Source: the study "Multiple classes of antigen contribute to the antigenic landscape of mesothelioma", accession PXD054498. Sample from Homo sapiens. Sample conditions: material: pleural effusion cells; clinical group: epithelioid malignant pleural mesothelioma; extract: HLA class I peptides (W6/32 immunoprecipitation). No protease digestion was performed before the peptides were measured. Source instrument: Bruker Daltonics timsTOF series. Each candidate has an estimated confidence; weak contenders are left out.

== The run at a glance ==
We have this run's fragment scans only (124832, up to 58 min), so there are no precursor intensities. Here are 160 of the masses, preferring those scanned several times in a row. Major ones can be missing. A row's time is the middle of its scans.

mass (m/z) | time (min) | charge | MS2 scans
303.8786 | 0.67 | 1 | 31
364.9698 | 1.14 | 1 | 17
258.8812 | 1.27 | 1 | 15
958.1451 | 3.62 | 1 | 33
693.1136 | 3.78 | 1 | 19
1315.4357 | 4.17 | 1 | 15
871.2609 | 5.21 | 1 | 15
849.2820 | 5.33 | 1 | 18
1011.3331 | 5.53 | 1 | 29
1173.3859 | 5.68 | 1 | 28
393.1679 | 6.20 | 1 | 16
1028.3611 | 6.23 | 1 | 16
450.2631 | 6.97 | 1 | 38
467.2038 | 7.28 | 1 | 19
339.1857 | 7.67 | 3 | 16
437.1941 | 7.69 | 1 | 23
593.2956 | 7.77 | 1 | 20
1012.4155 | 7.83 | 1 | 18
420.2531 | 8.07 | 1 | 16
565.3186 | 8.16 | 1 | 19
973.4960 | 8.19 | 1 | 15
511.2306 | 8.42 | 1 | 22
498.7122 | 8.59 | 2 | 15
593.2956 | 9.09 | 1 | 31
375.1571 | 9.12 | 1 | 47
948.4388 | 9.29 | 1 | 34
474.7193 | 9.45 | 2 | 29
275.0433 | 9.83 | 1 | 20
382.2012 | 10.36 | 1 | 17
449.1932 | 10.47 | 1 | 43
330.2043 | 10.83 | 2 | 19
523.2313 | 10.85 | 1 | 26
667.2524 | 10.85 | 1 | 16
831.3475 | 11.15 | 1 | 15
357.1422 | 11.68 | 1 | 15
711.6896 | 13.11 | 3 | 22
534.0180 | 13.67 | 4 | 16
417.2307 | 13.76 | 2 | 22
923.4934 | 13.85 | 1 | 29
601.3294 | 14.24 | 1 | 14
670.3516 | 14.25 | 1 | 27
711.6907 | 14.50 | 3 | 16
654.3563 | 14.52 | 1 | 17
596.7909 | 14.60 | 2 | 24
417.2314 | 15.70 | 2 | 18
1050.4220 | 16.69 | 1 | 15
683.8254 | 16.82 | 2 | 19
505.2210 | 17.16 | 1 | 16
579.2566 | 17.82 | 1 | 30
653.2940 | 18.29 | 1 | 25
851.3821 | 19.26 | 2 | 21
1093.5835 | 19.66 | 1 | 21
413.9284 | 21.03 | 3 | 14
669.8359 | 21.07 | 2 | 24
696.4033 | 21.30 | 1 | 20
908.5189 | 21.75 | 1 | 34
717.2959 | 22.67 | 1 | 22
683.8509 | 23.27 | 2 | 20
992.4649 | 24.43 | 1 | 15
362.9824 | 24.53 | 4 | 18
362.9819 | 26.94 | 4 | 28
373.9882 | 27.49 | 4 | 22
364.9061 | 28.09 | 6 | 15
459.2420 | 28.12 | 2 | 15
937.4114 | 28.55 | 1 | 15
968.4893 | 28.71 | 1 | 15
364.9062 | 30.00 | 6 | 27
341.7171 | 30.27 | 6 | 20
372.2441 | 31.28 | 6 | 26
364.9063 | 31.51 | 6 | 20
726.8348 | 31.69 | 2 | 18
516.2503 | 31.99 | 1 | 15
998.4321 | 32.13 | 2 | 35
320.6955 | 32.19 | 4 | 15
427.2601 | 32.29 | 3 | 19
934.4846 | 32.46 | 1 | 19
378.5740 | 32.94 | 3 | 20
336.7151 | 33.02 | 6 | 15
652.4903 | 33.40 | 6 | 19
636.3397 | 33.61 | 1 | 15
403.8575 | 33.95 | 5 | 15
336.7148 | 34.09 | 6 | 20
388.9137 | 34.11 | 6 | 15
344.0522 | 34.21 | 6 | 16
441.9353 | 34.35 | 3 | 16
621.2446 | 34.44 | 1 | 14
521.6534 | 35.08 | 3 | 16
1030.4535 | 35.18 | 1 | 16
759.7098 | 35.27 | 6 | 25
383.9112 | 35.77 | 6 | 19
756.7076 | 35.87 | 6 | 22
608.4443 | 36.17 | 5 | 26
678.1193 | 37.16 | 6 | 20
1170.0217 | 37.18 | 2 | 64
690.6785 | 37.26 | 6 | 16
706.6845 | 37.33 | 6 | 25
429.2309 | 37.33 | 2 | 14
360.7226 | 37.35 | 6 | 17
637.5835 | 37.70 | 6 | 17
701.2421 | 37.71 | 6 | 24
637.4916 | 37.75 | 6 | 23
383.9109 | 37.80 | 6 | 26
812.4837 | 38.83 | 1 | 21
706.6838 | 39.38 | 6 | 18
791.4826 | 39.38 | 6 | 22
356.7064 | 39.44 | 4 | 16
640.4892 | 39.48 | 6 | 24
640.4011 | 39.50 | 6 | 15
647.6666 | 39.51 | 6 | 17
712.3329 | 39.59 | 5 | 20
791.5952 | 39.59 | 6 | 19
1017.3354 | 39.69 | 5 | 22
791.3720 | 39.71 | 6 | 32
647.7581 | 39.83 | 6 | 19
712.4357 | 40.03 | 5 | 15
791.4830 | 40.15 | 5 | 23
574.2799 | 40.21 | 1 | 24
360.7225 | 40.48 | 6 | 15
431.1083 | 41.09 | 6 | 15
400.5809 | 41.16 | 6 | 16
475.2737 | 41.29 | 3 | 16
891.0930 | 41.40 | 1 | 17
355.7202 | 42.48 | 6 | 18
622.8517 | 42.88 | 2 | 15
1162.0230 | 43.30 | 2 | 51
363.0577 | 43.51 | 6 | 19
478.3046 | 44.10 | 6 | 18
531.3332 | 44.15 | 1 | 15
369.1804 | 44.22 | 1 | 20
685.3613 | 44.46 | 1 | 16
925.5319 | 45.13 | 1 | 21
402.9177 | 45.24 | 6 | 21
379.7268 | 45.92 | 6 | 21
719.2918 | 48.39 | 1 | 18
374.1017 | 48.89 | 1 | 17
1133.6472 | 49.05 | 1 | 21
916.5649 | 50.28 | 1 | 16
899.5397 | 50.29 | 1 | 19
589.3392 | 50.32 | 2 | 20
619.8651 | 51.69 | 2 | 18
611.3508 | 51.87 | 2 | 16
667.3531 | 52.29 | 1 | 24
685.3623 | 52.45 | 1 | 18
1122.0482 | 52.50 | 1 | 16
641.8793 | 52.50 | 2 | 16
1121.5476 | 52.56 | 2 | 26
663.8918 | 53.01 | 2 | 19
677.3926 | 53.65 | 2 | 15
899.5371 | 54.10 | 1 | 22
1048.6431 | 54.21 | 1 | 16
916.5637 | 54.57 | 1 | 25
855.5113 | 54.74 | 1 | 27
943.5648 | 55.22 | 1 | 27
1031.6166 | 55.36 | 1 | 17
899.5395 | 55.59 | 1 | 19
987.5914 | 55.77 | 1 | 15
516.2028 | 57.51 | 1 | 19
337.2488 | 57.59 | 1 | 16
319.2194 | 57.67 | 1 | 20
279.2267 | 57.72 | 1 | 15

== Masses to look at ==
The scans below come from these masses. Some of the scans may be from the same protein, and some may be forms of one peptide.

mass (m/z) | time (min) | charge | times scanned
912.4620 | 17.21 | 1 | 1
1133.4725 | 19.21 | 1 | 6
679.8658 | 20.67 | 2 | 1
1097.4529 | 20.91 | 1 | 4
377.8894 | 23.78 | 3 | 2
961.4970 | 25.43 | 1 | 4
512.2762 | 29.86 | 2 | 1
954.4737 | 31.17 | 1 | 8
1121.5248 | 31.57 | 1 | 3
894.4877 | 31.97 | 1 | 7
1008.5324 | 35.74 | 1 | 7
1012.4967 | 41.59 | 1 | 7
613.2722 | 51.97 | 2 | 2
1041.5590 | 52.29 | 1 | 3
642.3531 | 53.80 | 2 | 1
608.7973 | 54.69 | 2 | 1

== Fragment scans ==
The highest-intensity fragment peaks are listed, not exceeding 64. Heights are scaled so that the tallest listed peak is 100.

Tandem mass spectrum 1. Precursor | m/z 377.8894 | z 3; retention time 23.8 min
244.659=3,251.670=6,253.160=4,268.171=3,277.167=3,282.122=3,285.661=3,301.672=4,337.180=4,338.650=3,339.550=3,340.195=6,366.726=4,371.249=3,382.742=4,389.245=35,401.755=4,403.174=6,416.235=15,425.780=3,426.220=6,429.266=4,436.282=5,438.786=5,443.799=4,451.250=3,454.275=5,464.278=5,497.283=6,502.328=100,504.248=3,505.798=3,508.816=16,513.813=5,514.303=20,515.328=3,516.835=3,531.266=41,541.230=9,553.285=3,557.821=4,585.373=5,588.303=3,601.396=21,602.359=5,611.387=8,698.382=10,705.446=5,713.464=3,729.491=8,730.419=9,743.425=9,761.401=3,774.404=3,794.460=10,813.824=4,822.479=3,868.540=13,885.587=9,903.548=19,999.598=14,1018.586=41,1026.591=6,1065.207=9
Peaks accounted for: 389.245 [y3], 502.328 [y4], 251.670 [y4(2+)], 601.396 [y5], 729.491 [y6], 885.587 [y7], 508.816 [y8(2+)], 339.550 [y8(3+)], 403.174 [b3], 531.266 [b4], 743.425 [b6], 999.598 [y8-NH3], 416.235 [internal MRK]
Interpretation: DMRKVLRTL (0.99)

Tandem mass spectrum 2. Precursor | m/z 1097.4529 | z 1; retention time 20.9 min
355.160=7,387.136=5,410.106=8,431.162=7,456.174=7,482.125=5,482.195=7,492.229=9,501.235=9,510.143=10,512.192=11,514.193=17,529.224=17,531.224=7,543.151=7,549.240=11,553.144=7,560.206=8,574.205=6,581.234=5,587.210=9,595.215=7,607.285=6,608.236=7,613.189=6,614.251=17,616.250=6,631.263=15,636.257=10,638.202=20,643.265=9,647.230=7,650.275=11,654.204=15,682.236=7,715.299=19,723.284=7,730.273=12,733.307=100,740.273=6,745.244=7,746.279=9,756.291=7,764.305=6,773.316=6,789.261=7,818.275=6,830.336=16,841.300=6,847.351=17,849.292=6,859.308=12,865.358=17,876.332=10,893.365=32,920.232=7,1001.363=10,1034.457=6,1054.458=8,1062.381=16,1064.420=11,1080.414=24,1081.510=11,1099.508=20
Peaks accounted for: 636.257 [y5], 733.307 [y6], 847.351 [y7], 650.275 [b6], 764.305 [b7], 893.365 [b8], 715.299 [y6-H2O], 830.336 [y7-NH3], 531.224 [b5-H2O], 876.332 [b8-NH3], 865.358 [a8], 1080.414 [precursor-NH3], 529.224 [internal PSTNE]
Interpretation: SYNPSTNEW (0.99)

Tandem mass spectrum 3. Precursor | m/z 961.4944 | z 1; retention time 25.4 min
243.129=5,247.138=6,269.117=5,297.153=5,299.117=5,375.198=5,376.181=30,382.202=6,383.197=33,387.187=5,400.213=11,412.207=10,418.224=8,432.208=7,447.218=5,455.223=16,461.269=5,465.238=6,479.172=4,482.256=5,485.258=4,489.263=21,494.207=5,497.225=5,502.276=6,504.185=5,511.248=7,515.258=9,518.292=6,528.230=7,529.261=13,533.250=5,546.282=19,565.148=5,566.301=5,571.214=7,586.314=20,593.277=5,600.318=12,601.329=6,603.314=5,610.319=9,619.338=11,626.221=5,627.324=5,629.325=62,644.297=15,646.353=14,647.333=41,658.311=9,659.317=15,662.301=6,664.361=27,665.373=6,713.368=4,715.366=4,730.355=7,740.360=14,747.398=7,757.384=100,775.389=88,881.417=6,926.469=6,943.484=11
Peaks accounted for: 586.314 [y6], 715.366 [y7], 247.138 [b2], 376.181 [b3], 489.263 [b4], 546.282 [b5], 647.333 [b6], 775.389 [b7], 297.153 [y3-H2O], 455.223 [y5-H2O], 629.325 [b6-H2O], 757.384 [b7-H2O], 461.269 [a4], 518.292 [a5], 619.338 [a6], 747.398 [a7], 943.484 [precursor-H2O], 243.129 [internal EL], 400.213 [internal LGTQ]
Interpretation: FVELGTQPA (0.99)

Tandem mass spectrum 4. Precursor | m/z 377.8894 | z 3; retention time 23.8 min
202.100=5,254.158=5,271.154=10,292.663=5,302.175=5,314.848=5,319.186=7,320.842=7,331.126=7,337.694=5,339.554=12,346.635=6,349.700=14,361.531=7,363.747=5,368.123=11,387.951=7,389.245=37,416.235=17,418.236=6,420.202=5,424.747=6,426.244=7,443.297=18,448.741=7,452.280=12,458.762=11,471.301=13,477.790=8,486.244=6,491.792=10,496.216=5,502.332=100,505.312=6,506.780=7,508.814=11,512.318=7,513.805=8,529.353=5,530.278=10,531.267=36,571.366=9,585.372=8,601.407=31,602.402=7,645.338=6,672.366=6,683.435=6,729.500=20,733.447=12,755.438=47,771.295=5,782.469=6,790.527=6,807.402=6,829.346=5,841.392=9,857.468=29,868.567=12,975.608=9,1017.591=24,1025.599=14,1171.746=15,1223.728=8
Same precursor as scan 1 and at about the same time. Shared peaks include scan 1's b4, y3, y4, y5, y6, y8(2+) and y8(3+).
Peaks accounted for: 389.245 [y3], 502.332 [y4], 601.407 [y5], 729.500 [y6], 443.297 [y7(2+)], 508.814 [y8(2+)], 339.554 [y8(3+)], 531.267 [b4], 868.567 [y7-NH3], 491.792 [b8-H2O(2+)], 416.235 [internal MRK], 602.402 [y5 M+1]
Interpretation: DMRKVLRTL (0.99)

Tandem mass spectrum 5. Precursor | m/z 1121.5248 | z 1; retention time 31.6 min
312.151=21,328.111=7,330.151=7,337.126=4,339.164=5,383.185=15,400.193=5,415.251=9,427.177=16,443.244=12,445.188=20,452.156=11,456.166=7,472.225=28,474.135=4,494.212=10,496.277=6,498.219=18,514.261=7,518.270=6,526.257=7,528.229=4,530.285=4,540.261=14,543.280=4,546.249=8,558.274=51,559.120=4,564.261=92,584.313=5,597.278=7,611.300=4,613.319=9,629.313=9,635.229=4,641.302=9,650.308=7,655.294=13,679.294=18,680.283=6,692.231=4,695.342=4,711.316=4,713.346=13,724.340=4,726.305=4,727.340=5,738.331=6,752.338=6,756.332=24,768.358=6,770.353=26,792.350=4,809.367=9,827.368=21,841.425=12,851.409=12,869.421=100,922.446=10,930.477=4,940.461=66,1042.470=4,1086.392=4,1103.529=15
Peaks accounted for: 564.261 [y5], 679.294 [y6], 443.244 [b4], 558.274 [b5], 770.353 [b7], 869.421 [b8], 940.461 [b9], 546.249 [y5-H2O], 540.261 [b5-H2O], 752.338 [b7-H2O], 851.409 [b8-H2O], 922.446 [b9-H2O], 415.251 [a4], 530.285 [a5], 841.425 [a8], 1103.529 [precursor-H2O], 312.151 [internal PDV], 328.111 [internal DPD], 383.185 [internal PDVA], 427.177 [internal DPDV], 445.188 [internal TDID]
Interpretation: LTDIDPDVAY (0.99)

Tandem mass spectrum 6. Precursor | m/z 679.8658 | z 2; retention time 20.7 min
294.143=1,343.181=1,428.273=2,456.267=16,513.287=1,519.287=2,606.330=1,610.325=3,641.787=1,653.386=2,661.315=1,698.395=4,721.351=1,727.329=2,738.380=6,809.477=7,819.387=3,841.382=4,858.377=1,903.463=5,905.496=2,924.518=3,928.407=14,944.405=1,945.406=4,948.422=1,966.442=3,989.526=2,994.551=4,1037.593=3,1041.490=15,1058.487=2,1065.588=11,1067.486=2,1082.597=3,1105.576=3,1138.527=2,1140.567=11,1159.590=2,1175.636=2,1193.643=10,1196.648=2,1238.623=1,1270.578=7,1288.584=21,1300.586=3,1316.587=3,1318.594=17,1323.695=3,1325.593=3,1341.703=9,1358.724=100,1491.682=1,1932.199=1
Peaks accounted for: 294.143 [y2], 903.463 [y8], 343.181 [b2], 456.267 [b3], 809.477 [b6], 994.551 [b8], 1065.588 [b9], 1193.643 [b10], 905.496 [b7-H2O], 1175.636 [b10-H2O], 428.273 [a3], 1037.593 [a9], 1358.724 [precursor]
Interpretation: RWLPQKNAAQF (0.95)

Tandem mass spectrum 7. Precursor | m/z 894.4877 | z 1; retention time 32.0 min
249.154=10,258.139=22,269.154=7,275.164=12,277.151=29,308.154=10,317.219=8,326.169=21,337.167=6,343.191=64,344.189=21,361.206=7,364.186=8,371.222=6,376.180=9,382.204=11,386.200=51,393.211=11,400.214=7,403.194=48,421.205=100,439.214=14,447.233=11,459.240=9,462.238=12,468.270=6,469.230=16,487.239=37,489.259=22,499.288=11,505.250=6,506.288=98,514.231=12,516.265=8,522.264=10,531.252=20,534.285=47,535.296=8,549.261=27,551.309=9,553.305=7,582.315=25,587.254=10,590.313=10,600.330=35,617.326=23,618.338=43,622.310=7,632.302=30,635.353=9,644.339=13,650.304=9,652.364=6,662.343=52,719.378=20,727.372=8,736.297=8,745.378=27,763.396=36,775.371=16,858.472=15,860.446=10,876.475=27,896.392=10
Peaks accounted for: 361.206 [y3], 618.338 [y6], 277.151 [b2], 364.186 [b3], 421.205 [b4], 534.285 [b5], 662.343 [b6], 763.396 [b7], 343.191 [y3-H2O], 600.330 [y6-H2O], 403.194 [b4-H2O], 516.265 [b5-H2O], 644.339 [b6-H2O], 745.378 [b7-H2O], 249.154 [a2], 393.211 [a4], 506.288 [a5], 876.475 [precursor-H2O], 258.139 [internal ISG], 371.222 [internal ISGI], 386.200 [internal SGIQ], 400.214 [internal GIQT], 344.189 [y3-H2O M+1], 535.296 [b5 M+1]
Interpretation: YISGIQTI (0.95)

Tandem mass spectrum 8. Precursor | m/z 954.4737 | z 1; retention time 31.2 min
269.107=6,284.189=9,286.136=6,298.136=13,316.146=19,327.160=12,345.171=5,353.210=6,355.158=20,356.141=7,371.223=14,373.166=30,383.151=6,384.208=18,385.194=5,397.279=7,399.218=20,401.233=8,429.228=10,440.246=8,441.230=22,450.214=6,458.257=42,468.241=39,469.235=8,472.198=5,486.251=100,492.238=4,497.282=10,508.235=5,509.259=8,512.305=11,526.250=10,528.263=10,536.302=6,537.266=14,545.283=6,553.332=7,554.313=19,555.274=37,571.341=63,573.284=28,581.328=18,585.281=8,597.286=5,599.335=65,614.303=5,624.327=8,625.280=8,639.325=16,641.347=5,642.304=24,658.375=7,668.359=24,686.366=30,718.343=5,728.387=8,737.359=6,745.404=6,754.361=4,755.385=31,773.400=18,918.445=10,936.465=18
Peaks accounted for: 269.107 [y2], 356.141 [y3], 469.235 [y4], 526.250 [y5], 639.325 [y6], 754.361 [y7], 316.146 [b3], 429.228 [b4], 486.251 [b5], 599.335 [b6], 686.366 [b7], 773.400 [b8], 508.235 [y5-H2O], 468.241 [b5-H2O], 581.328 [b6-H2O], 668.359 [b7-H2O], 755.385 [b8-H2O], 401.233 [a4], 458.257 [a5], 571.341 [a6], 658.375 [a7], 745.404 [a8], 936.465 [precursor-H2O], 284.189 [internal LGI], 286.136 [internal DLG], 345.171 [internal GISS], 371.223 [internal LGIS], 373.166 [internal SDLG], 399.218 [internal DLGI]
Interpretation: LSDLGISSY (0.95)

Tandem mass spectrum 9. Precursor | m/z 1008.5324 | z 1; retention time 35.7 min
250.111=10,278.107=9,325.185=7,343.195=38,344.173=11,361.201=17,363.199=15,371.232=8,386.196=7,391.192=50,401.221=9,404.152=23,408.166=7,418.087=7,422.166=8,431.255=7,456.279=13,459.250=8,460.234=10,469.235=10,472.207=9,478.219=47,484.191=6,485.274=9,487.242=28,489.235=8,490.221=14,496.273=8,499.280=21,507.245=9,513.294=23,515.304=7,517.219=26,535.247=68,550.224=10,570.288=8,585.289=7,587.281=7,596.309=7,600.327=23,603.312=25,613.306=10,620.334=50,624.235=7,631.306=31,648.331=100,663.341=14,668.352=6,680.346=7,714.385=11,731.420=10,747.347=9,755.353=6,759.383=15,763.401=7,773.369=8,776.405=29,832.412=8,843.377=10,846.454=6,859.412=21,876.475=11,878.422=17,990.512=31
Compared with scan 7, the neutral mass is about 114.04 Da heavier. Recurring here: that scan's y3. Moved by the same mass: that scan's b2 to 391.192 (b3 here), b3 to 478.219 (b4 here), b4 to 535.247 (b5 here), b5 to 648.331 (b6 here), b6 to 776.405 (b7 here).
Peaks accounted for: 361.201 [y3], 731.420 [y7], 278.107 [b2], 391.192 [b3], 478.219 [b4], 535.247 [b5], 648.331 [b6], 776.405 [b7], 343.195 [y3-H2O], 456.279 [y4-H2O], 513.294 [y5-H2O], 600.327 [y6-H2O], 714.385 [y7-NH3], 876.475 [y8-H2O], 517.219 [b5-H2O], 631.306 [b6-NH3], 759.383 [b7-NH3], 859.412 [b8-H2O], 250.111 [a2], 363.199 [a3], 507.245 [a5], 620.334 [a6], 990.512 [precursor-H2O], 386.196 [internal SGIQ]
Interpretation: NYISGIQTI (0.99)

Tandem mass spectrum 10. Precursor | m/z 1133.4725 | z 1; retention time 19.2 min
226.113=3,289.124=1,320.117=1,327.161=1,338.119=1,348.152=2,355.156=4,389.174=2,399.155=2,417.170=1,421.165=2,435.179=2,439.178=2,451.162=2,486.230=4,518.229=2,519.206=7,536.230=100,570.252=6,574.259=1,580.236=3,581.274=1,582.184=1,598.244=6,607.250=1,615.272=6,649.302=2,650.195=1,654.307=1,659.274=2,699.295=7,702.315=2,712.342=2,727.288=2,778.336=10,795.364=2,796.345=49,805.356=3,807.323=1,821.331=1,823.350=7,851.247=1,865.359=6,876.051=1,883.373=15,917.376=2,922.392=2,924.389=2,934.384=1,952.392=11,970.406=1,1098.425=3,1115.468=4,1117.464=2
Peaks accounted for: 439.178 [y3], 536.230 [y4], 699.295 [y5], 796.345 [y6], 883.373 [y7], 970.406 [y8], 435.179 [b4], 598.244 [b5], 823.350 [b7], 952.392 [b8], 421.165 [y3-H2O], 519.206 [y4-NH3], 778.336 [y6-H2O], 865.359 [y7-H2O], 417.170 [b4-H2O], 580.236 [b5-H2O], 934.384 [b8-H2O], 570.252 [a5], 795.364 [a7], 924.389 [a8], 1115.468 [precursor-H2O], 226.113 [internal PQ], 348.152 [internal SPY], 355.156 [internal PQE], 389.174 [internal YPQ], 486.230 [internal PYPQ], 615.272 [internal PYPQE]
Interpretation: YSSPYPQEY (0.99)

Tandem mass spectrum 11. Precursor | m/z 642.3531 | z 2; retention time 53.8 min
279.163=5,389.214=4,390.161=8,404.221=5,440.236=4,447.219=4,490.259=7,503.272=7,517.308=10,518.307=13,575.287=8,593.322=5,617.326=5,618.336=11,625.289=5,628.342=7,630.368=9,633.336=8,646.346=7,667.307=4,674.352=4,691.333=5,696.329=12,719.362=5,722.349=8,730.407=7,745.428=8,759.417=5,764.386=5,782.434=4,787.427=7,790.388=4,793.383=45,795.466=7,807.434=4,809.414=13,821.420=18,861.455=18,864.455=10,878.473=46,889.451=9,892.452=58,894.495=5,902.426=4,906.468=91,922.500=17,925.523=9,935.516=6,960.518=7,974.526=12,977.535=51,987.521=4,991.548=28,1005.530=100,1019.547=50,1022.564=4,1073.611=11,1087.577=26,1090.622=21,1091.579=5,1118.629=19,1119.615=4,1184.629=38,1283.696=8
Peaks accounted for: 279.163 [y2], 795.466 [y7], 1087.577 [y9], 1184.629 [y10], 617.326 [b5], 674.352 [b6], 821.420 [b7], 892.452 [b8], 1005.530 [b9], 503.272 [b9(2+)], 1118.629 [b10], 987.521 [b9-H2O], 646.346 [a6], 864.455 [a8], 977.535 [a9], 1090.622 [a10], 633.336 [precursor-H2O(2+)], 1283.696 [precursor], 389.214 [internal GFAL], 390.161 [internal PYE], 404.221 [internal KGFA], 575.287 [internal PYEKG], 722.349 [internal PYEKGF], 1119.615 [b10 M+1]
Interpretation: VPYEKGFALLF (0.99)

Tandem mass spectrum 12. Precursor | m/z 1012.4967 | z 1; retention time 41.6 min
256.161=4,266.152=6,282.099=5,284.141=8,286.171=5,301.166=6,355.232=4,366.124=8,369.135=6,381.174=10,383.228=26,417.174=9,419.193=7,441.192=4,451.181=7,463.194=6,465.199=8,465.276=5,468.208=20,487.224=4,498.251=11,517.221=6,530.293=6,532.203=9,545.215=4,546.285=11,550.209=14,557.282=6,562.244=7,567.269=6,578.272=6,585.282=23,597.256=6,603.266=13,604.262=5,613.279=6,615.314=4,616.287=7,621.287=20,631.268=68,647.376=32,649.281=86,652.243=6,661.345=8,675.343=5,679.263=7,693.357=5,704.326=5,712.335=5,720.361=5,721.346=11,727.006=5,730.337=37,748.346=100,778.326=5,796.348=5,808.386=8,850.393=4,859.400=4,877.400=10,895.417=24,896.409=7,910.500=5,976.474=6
Peaks accounted for: 647.376 [y6], 366.124 [b3], 550.209 [b5], 649.281 [b6], 748.346 [b7], 895.417 [b8], 532.203 [b5-H2O], 631.268 [b6-H2O], 730.337 [b7-H2O], 877.400 [b8-H2O], 621.287 [a6], 720.361 [a7], 286.171 [internal SVV], 383.228 [internal PSVV], 530.293 [internal PSVVF], 896.409 [b8 M+1]
Interpretation: YSDPSVVFV (0.99)

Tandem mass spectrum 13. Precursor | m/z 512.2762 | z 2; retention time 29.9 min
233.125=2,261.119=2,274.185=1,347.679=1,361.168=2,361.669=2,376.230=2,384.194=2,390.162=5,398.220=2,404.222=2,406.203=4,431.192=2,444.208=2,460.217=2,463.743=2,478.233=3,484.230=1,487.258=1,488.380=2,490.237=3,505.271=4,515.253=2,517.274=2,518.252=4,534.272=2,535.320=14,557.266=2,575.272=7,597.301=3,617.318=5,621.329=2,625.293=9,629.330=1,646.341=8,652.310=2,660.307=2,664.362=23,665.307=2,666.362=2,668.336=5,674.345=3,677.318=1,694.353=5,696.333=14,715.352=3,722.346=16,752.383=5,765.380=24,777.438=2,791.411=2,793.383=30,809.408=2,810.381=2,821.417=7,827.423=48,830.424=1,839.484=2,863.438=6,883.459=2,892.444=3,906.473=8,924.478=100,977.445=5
Relative to scan 11, this peptide measures about 260.15 Da lighter. Shared peaks include that scan's b5, b6, b7 and b8. Moved by the same mass: that scan's y7 to 535.320 (y5 here), y9 to 827.423 (y7 here), y10 to 924.478 (y8 here).
Peaks accounted for: 535.320 [y5], 664.362 [y6], 827.423 [y7], 924.478 [y8], 617.318 [b5], 674.345 [b6], 821.417 [b7], 892.444 [b8], 809.408 [y7-H2O], 906.473 [y8-H2O], 233.125 [internal PY-CO], 261.119 [internal PY], 390.162 [internal PYE], 404.222 [internal KGFA], 478.233 [internal YEKG], 518.252 [internal PYEK], 575.272 [internal PYEKG], 722.346 [internal PYEKGF]
Interpretation: VPYEKGFAL (0.99)

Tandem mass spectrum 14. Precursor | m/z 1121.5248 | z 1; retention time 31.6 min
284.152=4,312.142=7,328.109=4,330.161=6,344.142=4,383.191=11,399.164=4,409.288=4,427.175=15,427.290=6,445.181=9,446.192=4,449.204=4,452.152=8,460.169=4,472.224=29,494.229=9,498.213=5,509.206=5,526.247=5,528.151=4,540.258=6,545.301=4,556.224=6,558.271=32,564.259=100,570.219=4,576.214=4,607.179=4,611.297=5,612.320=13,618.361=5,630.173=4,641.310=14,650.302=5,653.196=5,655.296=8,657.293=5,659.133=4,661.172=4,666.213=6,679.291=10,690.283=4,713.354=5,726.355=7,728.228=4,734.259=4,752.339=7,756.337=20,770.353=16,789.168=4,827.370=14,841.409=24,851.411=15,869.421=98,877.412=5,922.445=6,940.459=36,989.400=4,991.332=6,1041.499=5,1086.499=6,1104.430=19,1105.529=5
Same precursor as scan 5 and at about the same time. Shared peaks include that scan's b5, b7, b8, b9, y5 and y6.
Peaks accounted for: 564.259 [y5], 679.291 [y6], 330.161 [b3], 558.271 [b5], 770.353 [b7], 869.421 [b8], 940.459 [b9], 449.204 [y4-H2O], 752.339 [b7-H2O], 851.411 [b8-H2O], 922.445 [b9-H2O], 328.109 [internal DPD], 344.142 [internal DID], 383.191 [internal PDVA], 427.175 [internal DPDV]
Interpretation: LTDIDPDVAY (0.99)

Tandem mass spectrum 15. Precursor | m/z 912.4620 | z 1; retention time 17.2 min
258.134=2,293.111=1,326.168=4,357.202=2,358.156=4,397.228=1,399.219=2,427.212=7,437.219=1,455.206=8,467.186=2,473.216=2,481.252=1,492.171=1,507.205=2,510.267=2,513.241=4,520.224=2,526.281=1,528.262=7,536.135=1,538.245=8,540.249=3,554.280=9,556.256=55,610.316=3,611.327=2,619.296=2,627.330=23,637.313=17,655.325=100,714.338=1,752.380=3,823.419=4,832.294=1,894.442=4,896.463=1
Peaks accounted for: 258.134 [y3], 357.202 [y4], 714.338 [y7], 427.212 [b4], 556.256 [b5], 655.325 [b6], 752.380 [b7], 823.419 [b8], 538.245 [b5-H2O], 637.313 [b6-H2O], 399.219 [a4], 528.262 [a5], 627.330 [a6], 894.442 [precursor-H2O], 326.168 [internal PVE], 358.156 [internal VEE], 455.206 [internal PVEE], 554.280 [internal PVEEV]
Interpretation: TPVEEVPAA (0.99)

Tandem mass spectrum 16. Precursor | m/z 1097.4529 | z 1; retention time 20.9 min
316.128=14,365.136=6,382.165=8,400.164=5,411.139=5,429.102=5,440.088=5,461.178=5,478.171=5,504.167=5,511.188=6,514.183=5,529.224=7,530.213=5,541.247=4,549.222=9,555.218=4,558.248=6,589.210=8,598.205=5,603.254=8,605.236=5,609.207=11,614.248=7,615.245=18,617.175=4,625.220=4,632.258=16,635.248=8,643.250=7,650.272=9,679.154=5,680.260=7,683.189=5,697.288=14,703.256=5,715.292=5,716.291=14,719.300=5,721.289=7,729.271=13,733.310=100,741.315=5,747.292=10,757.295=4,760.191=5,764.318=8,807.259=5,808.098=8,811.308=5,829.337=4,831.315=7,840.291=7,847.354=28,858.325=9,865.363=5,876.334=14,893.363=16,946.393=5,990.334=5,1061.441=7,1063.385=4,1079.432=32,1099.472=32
Same precursor as scan 2 and at about the same time. The peaks in common include that scan's b6, b7, b8, y6 and y7.
Peaks accounted for: 733.310 [y6], 847.354 [y7], 365.136 [b3], 549.222 [b5], 650.272 [b6], 764.318 [b7], 893.363 [b8], 316.128 [y2-H2O], 715.292 [y6-H2O], 716.291 [y6-NH3], 829.337 [y7-H2O], 632.258 [b6-H2O], 747.292 [b7-NH3], 876.334 [b8-NH3], 865.363 [a8], 1079.432 [precursor-H2O], 529.224 [internal PSTNE]
Interpretation: SYNPSTNEW (0.99)

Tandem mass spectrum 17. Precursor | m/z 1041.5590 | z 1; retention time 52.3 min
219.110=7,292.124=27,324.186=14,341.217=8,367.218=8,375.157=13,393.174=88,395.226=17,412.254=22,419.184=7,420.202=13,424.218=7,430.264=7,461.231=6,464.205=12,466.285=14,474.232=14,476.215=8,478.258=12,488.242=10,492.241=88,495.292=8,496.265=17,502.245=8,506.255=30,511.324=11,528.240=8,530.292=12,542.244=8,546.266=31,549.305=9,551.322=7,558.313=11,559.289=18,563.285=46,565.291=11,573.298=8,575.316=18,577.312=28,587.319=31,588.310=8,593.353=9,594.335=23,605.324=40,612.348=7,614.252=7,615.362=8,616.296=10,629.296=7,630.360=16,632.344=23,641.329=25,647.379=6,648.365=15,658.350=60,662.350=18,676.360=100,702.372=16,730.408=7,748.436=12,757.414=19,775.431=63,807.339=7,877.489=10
Peaks accounted for: 393.174 [b3], 492.241 [b4], 605.324 [b5], 676.360 [b6], 775.431 [b7], 474.232 [b4-H2O], 587.319 [b5-H2O], 658.350 [b6-H2O], 757.414 [b7-H2O], 648.365 [a6], 292.124 [internal YQ], 341.217 [internal QVL], 412.254 [internal QVLA]
Interpretation: TYQVLAVTF (0.99)

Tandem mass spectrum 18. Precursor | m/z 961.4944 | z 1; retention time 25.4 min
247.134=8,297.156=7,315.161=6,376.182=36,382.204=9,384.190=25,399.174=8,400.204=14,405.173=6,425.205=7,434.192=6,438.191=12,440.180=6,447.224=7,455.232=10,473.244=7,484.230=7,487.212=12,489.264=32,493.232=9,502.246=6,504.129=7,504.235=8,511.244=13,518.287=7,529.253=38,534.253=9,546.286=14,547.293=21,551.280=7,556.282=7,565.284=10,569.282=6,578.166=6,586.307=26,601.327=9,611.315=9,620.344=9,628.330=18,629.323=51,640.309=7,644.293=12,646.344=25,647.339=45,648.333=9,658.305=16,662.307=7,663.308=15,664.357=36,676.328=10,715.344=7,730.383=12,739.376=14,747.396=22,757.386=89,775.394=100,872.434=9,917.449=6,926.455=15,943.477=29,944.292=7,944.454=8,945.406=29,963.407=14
The same precursor as scan 3 and at about the same time. Shared peaks include that scan's b2, b3, b4, b5, b6, b7 and y6.
Peaks accounted for: 315.161 [y3], 473.244 [y5], 586.307 [y6], 715.344 [y7], 247.134 [b2], 376.182 [b3], 489.264 [b4], 546.286 [b5], 647.339 [b6], 775.394 [b7], 872.434 [b8], 297.156 [y3-H2O], 399.174 [y4-NH3], 455.232 [y5-H2O], 569.282 [y6-NH3], 629.323 [b6-H2O], 757.386 [b7-H2O], 518.287 [a5], 747.396 [a7], 943.477 [precursor-H2O], 944.454 [precursor-NH3], 648.333 [b6 M+1]
Interpretation: FVELGTQPA (0.99)

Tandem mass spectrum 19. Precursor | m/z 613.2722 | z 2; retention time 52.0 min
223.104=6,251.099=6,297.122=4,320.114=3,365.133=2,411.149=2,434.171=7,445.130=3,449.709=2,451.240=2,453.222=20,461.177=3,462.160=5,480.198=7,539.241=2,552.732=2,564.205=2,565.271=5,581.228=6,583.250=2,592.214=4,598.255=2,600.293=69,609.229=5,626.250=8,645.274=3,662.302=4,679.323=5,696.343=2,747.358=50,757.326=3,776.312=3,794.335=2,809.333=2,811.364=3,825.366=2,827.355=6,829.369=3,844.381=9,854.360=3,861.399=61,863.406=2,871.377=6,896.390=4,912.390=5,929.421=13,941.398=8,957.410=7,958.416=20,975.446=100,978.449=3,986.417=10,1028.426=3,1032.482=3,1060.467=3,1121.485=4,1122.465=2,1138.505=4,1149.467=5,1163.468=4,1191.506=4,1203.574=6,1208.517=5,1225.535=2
Peaks accounted for: 297.122 [y2], 453.222 [y3], 600.293 [y4], 747.358 [y5], 861.399 [y6], 975.446 [y7], 1138.505 [y8], 251.099 [b2], 365.133 [b3], 626.250 [b5], 929.421 [b7], 1060.467 [b8], 583.250 [y4-NH3], 844.381 [y6-NH3], 958.416 [y7-NH3], 1121.485 [y8-NH3], 461.177 [b4-H2O], 462.160 [b4-NH3], 609.229 [b5-NH3], 912.390 [b7-NH3], 223.104 [a2], 598.255 [a5], 1225.535 [precursor], 451.240 [internal FFR]
Interpretation: SYNNFFRMF (0.99)

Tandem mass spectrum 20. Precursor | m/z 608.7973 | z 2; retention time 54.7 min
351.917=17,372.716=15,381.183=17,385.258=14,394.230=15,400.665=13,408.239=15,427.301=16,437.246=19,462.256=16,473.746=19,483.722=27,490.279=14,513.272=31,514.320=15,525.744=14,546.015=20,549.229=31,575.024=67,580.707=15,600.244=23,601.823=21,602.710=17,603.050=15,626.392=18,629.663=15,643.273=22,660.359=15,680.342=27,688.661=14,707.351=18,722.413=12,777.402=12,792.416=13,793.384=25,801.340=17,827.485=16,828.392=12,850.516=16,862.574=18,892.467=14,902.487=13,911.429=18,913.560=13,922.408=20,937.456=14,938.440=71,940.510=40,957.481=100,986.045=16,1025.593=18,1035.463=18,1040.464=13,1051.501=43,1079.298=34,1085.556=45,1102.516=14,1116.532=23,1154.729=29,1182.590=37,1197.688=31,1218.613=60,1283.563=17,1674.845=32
Peaks accounted for: 957.481 [y7], 1085.556 [y8], 513.272 [b4], 938.440 [b7], 1051.501 [b8], 940.510 [y7-NH3], 792.416 [internal PRMFFL]
Interpretation: MQPRMFFLF (0.99)

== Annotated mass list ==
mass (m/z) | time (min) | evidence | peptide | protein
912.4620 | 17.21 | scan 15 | TPVEEVPAA | SF3B3
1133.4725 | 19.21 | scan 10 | YSSPYPQEY | KAT6A (or a close relative)
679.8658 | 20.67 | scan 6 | RWLPQKNAAQF | PPP2R2A
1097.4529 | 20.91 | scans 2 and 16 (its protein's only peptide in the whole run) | SYNPSTNEW | KLHL42 (rests on one peptide)
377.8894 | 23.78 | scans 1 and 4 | DMRKVLRTL | ABCA1
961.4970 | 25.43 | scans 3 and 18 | FVELGTQPA | APOA2
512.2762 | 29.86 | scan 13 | VPYEKGFAL | LTA4H
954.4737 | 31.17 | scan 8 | LSDLGISSY | ABCA1
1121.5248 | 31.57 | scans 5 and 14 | LTDIDPDVAY | LTA4H
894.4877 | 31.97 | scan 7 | YISGIQTI | SF3B3
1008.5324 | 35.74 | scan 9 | NYISGIQTI | SF3B3
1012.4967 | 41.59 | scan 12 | YSDPSVVFV | ABCA1
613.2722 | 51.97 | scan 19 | SYNNFFRMF | PPP2R2A (or a close relative)
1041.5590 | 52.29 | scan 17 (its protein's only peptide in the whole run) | TYQVLAVTF | SNRNP40 (rests on one peptide)
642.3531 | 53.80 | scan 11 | VPYEKGFALLF | LTA4H
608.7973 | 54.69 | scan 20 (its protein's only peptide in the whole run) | MQPRMFFLF | FGD6 (rests on one peptide)

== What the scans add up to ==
- Scans 1, 4, 8 and 12: 3 peptides of Phospholipid-transporting ATPase ABCA1 (ABCA1, O95477). These scans cover residues 124-132, 712-720 and 1229-1237 of its 2261 residues.
- Scans 5, 11, 13 and 14: 3 peptides of Leukotriene A-4 hydrolase (LTA4H, P09960). These scans cover residues 370-379 and 382-392 of its 611 residues.
- Scans 6 and 19: 2 peptides of Serine/threonine-protein phosphatase 2A 55 kDa regulatory subunit B alpha isoform (PPP2R2A, P63151). These scans cover residues 100-110 and 361-369 of its 447 residues. 1 of the peptides could also come from a close relative.
- Scans 7, 9 and 15: 3 peptides of Splicing factor 3B subunit 3 (SF3B3, Q15393). These scans cover residues 943-951 and 988-996 of its 1217 residues.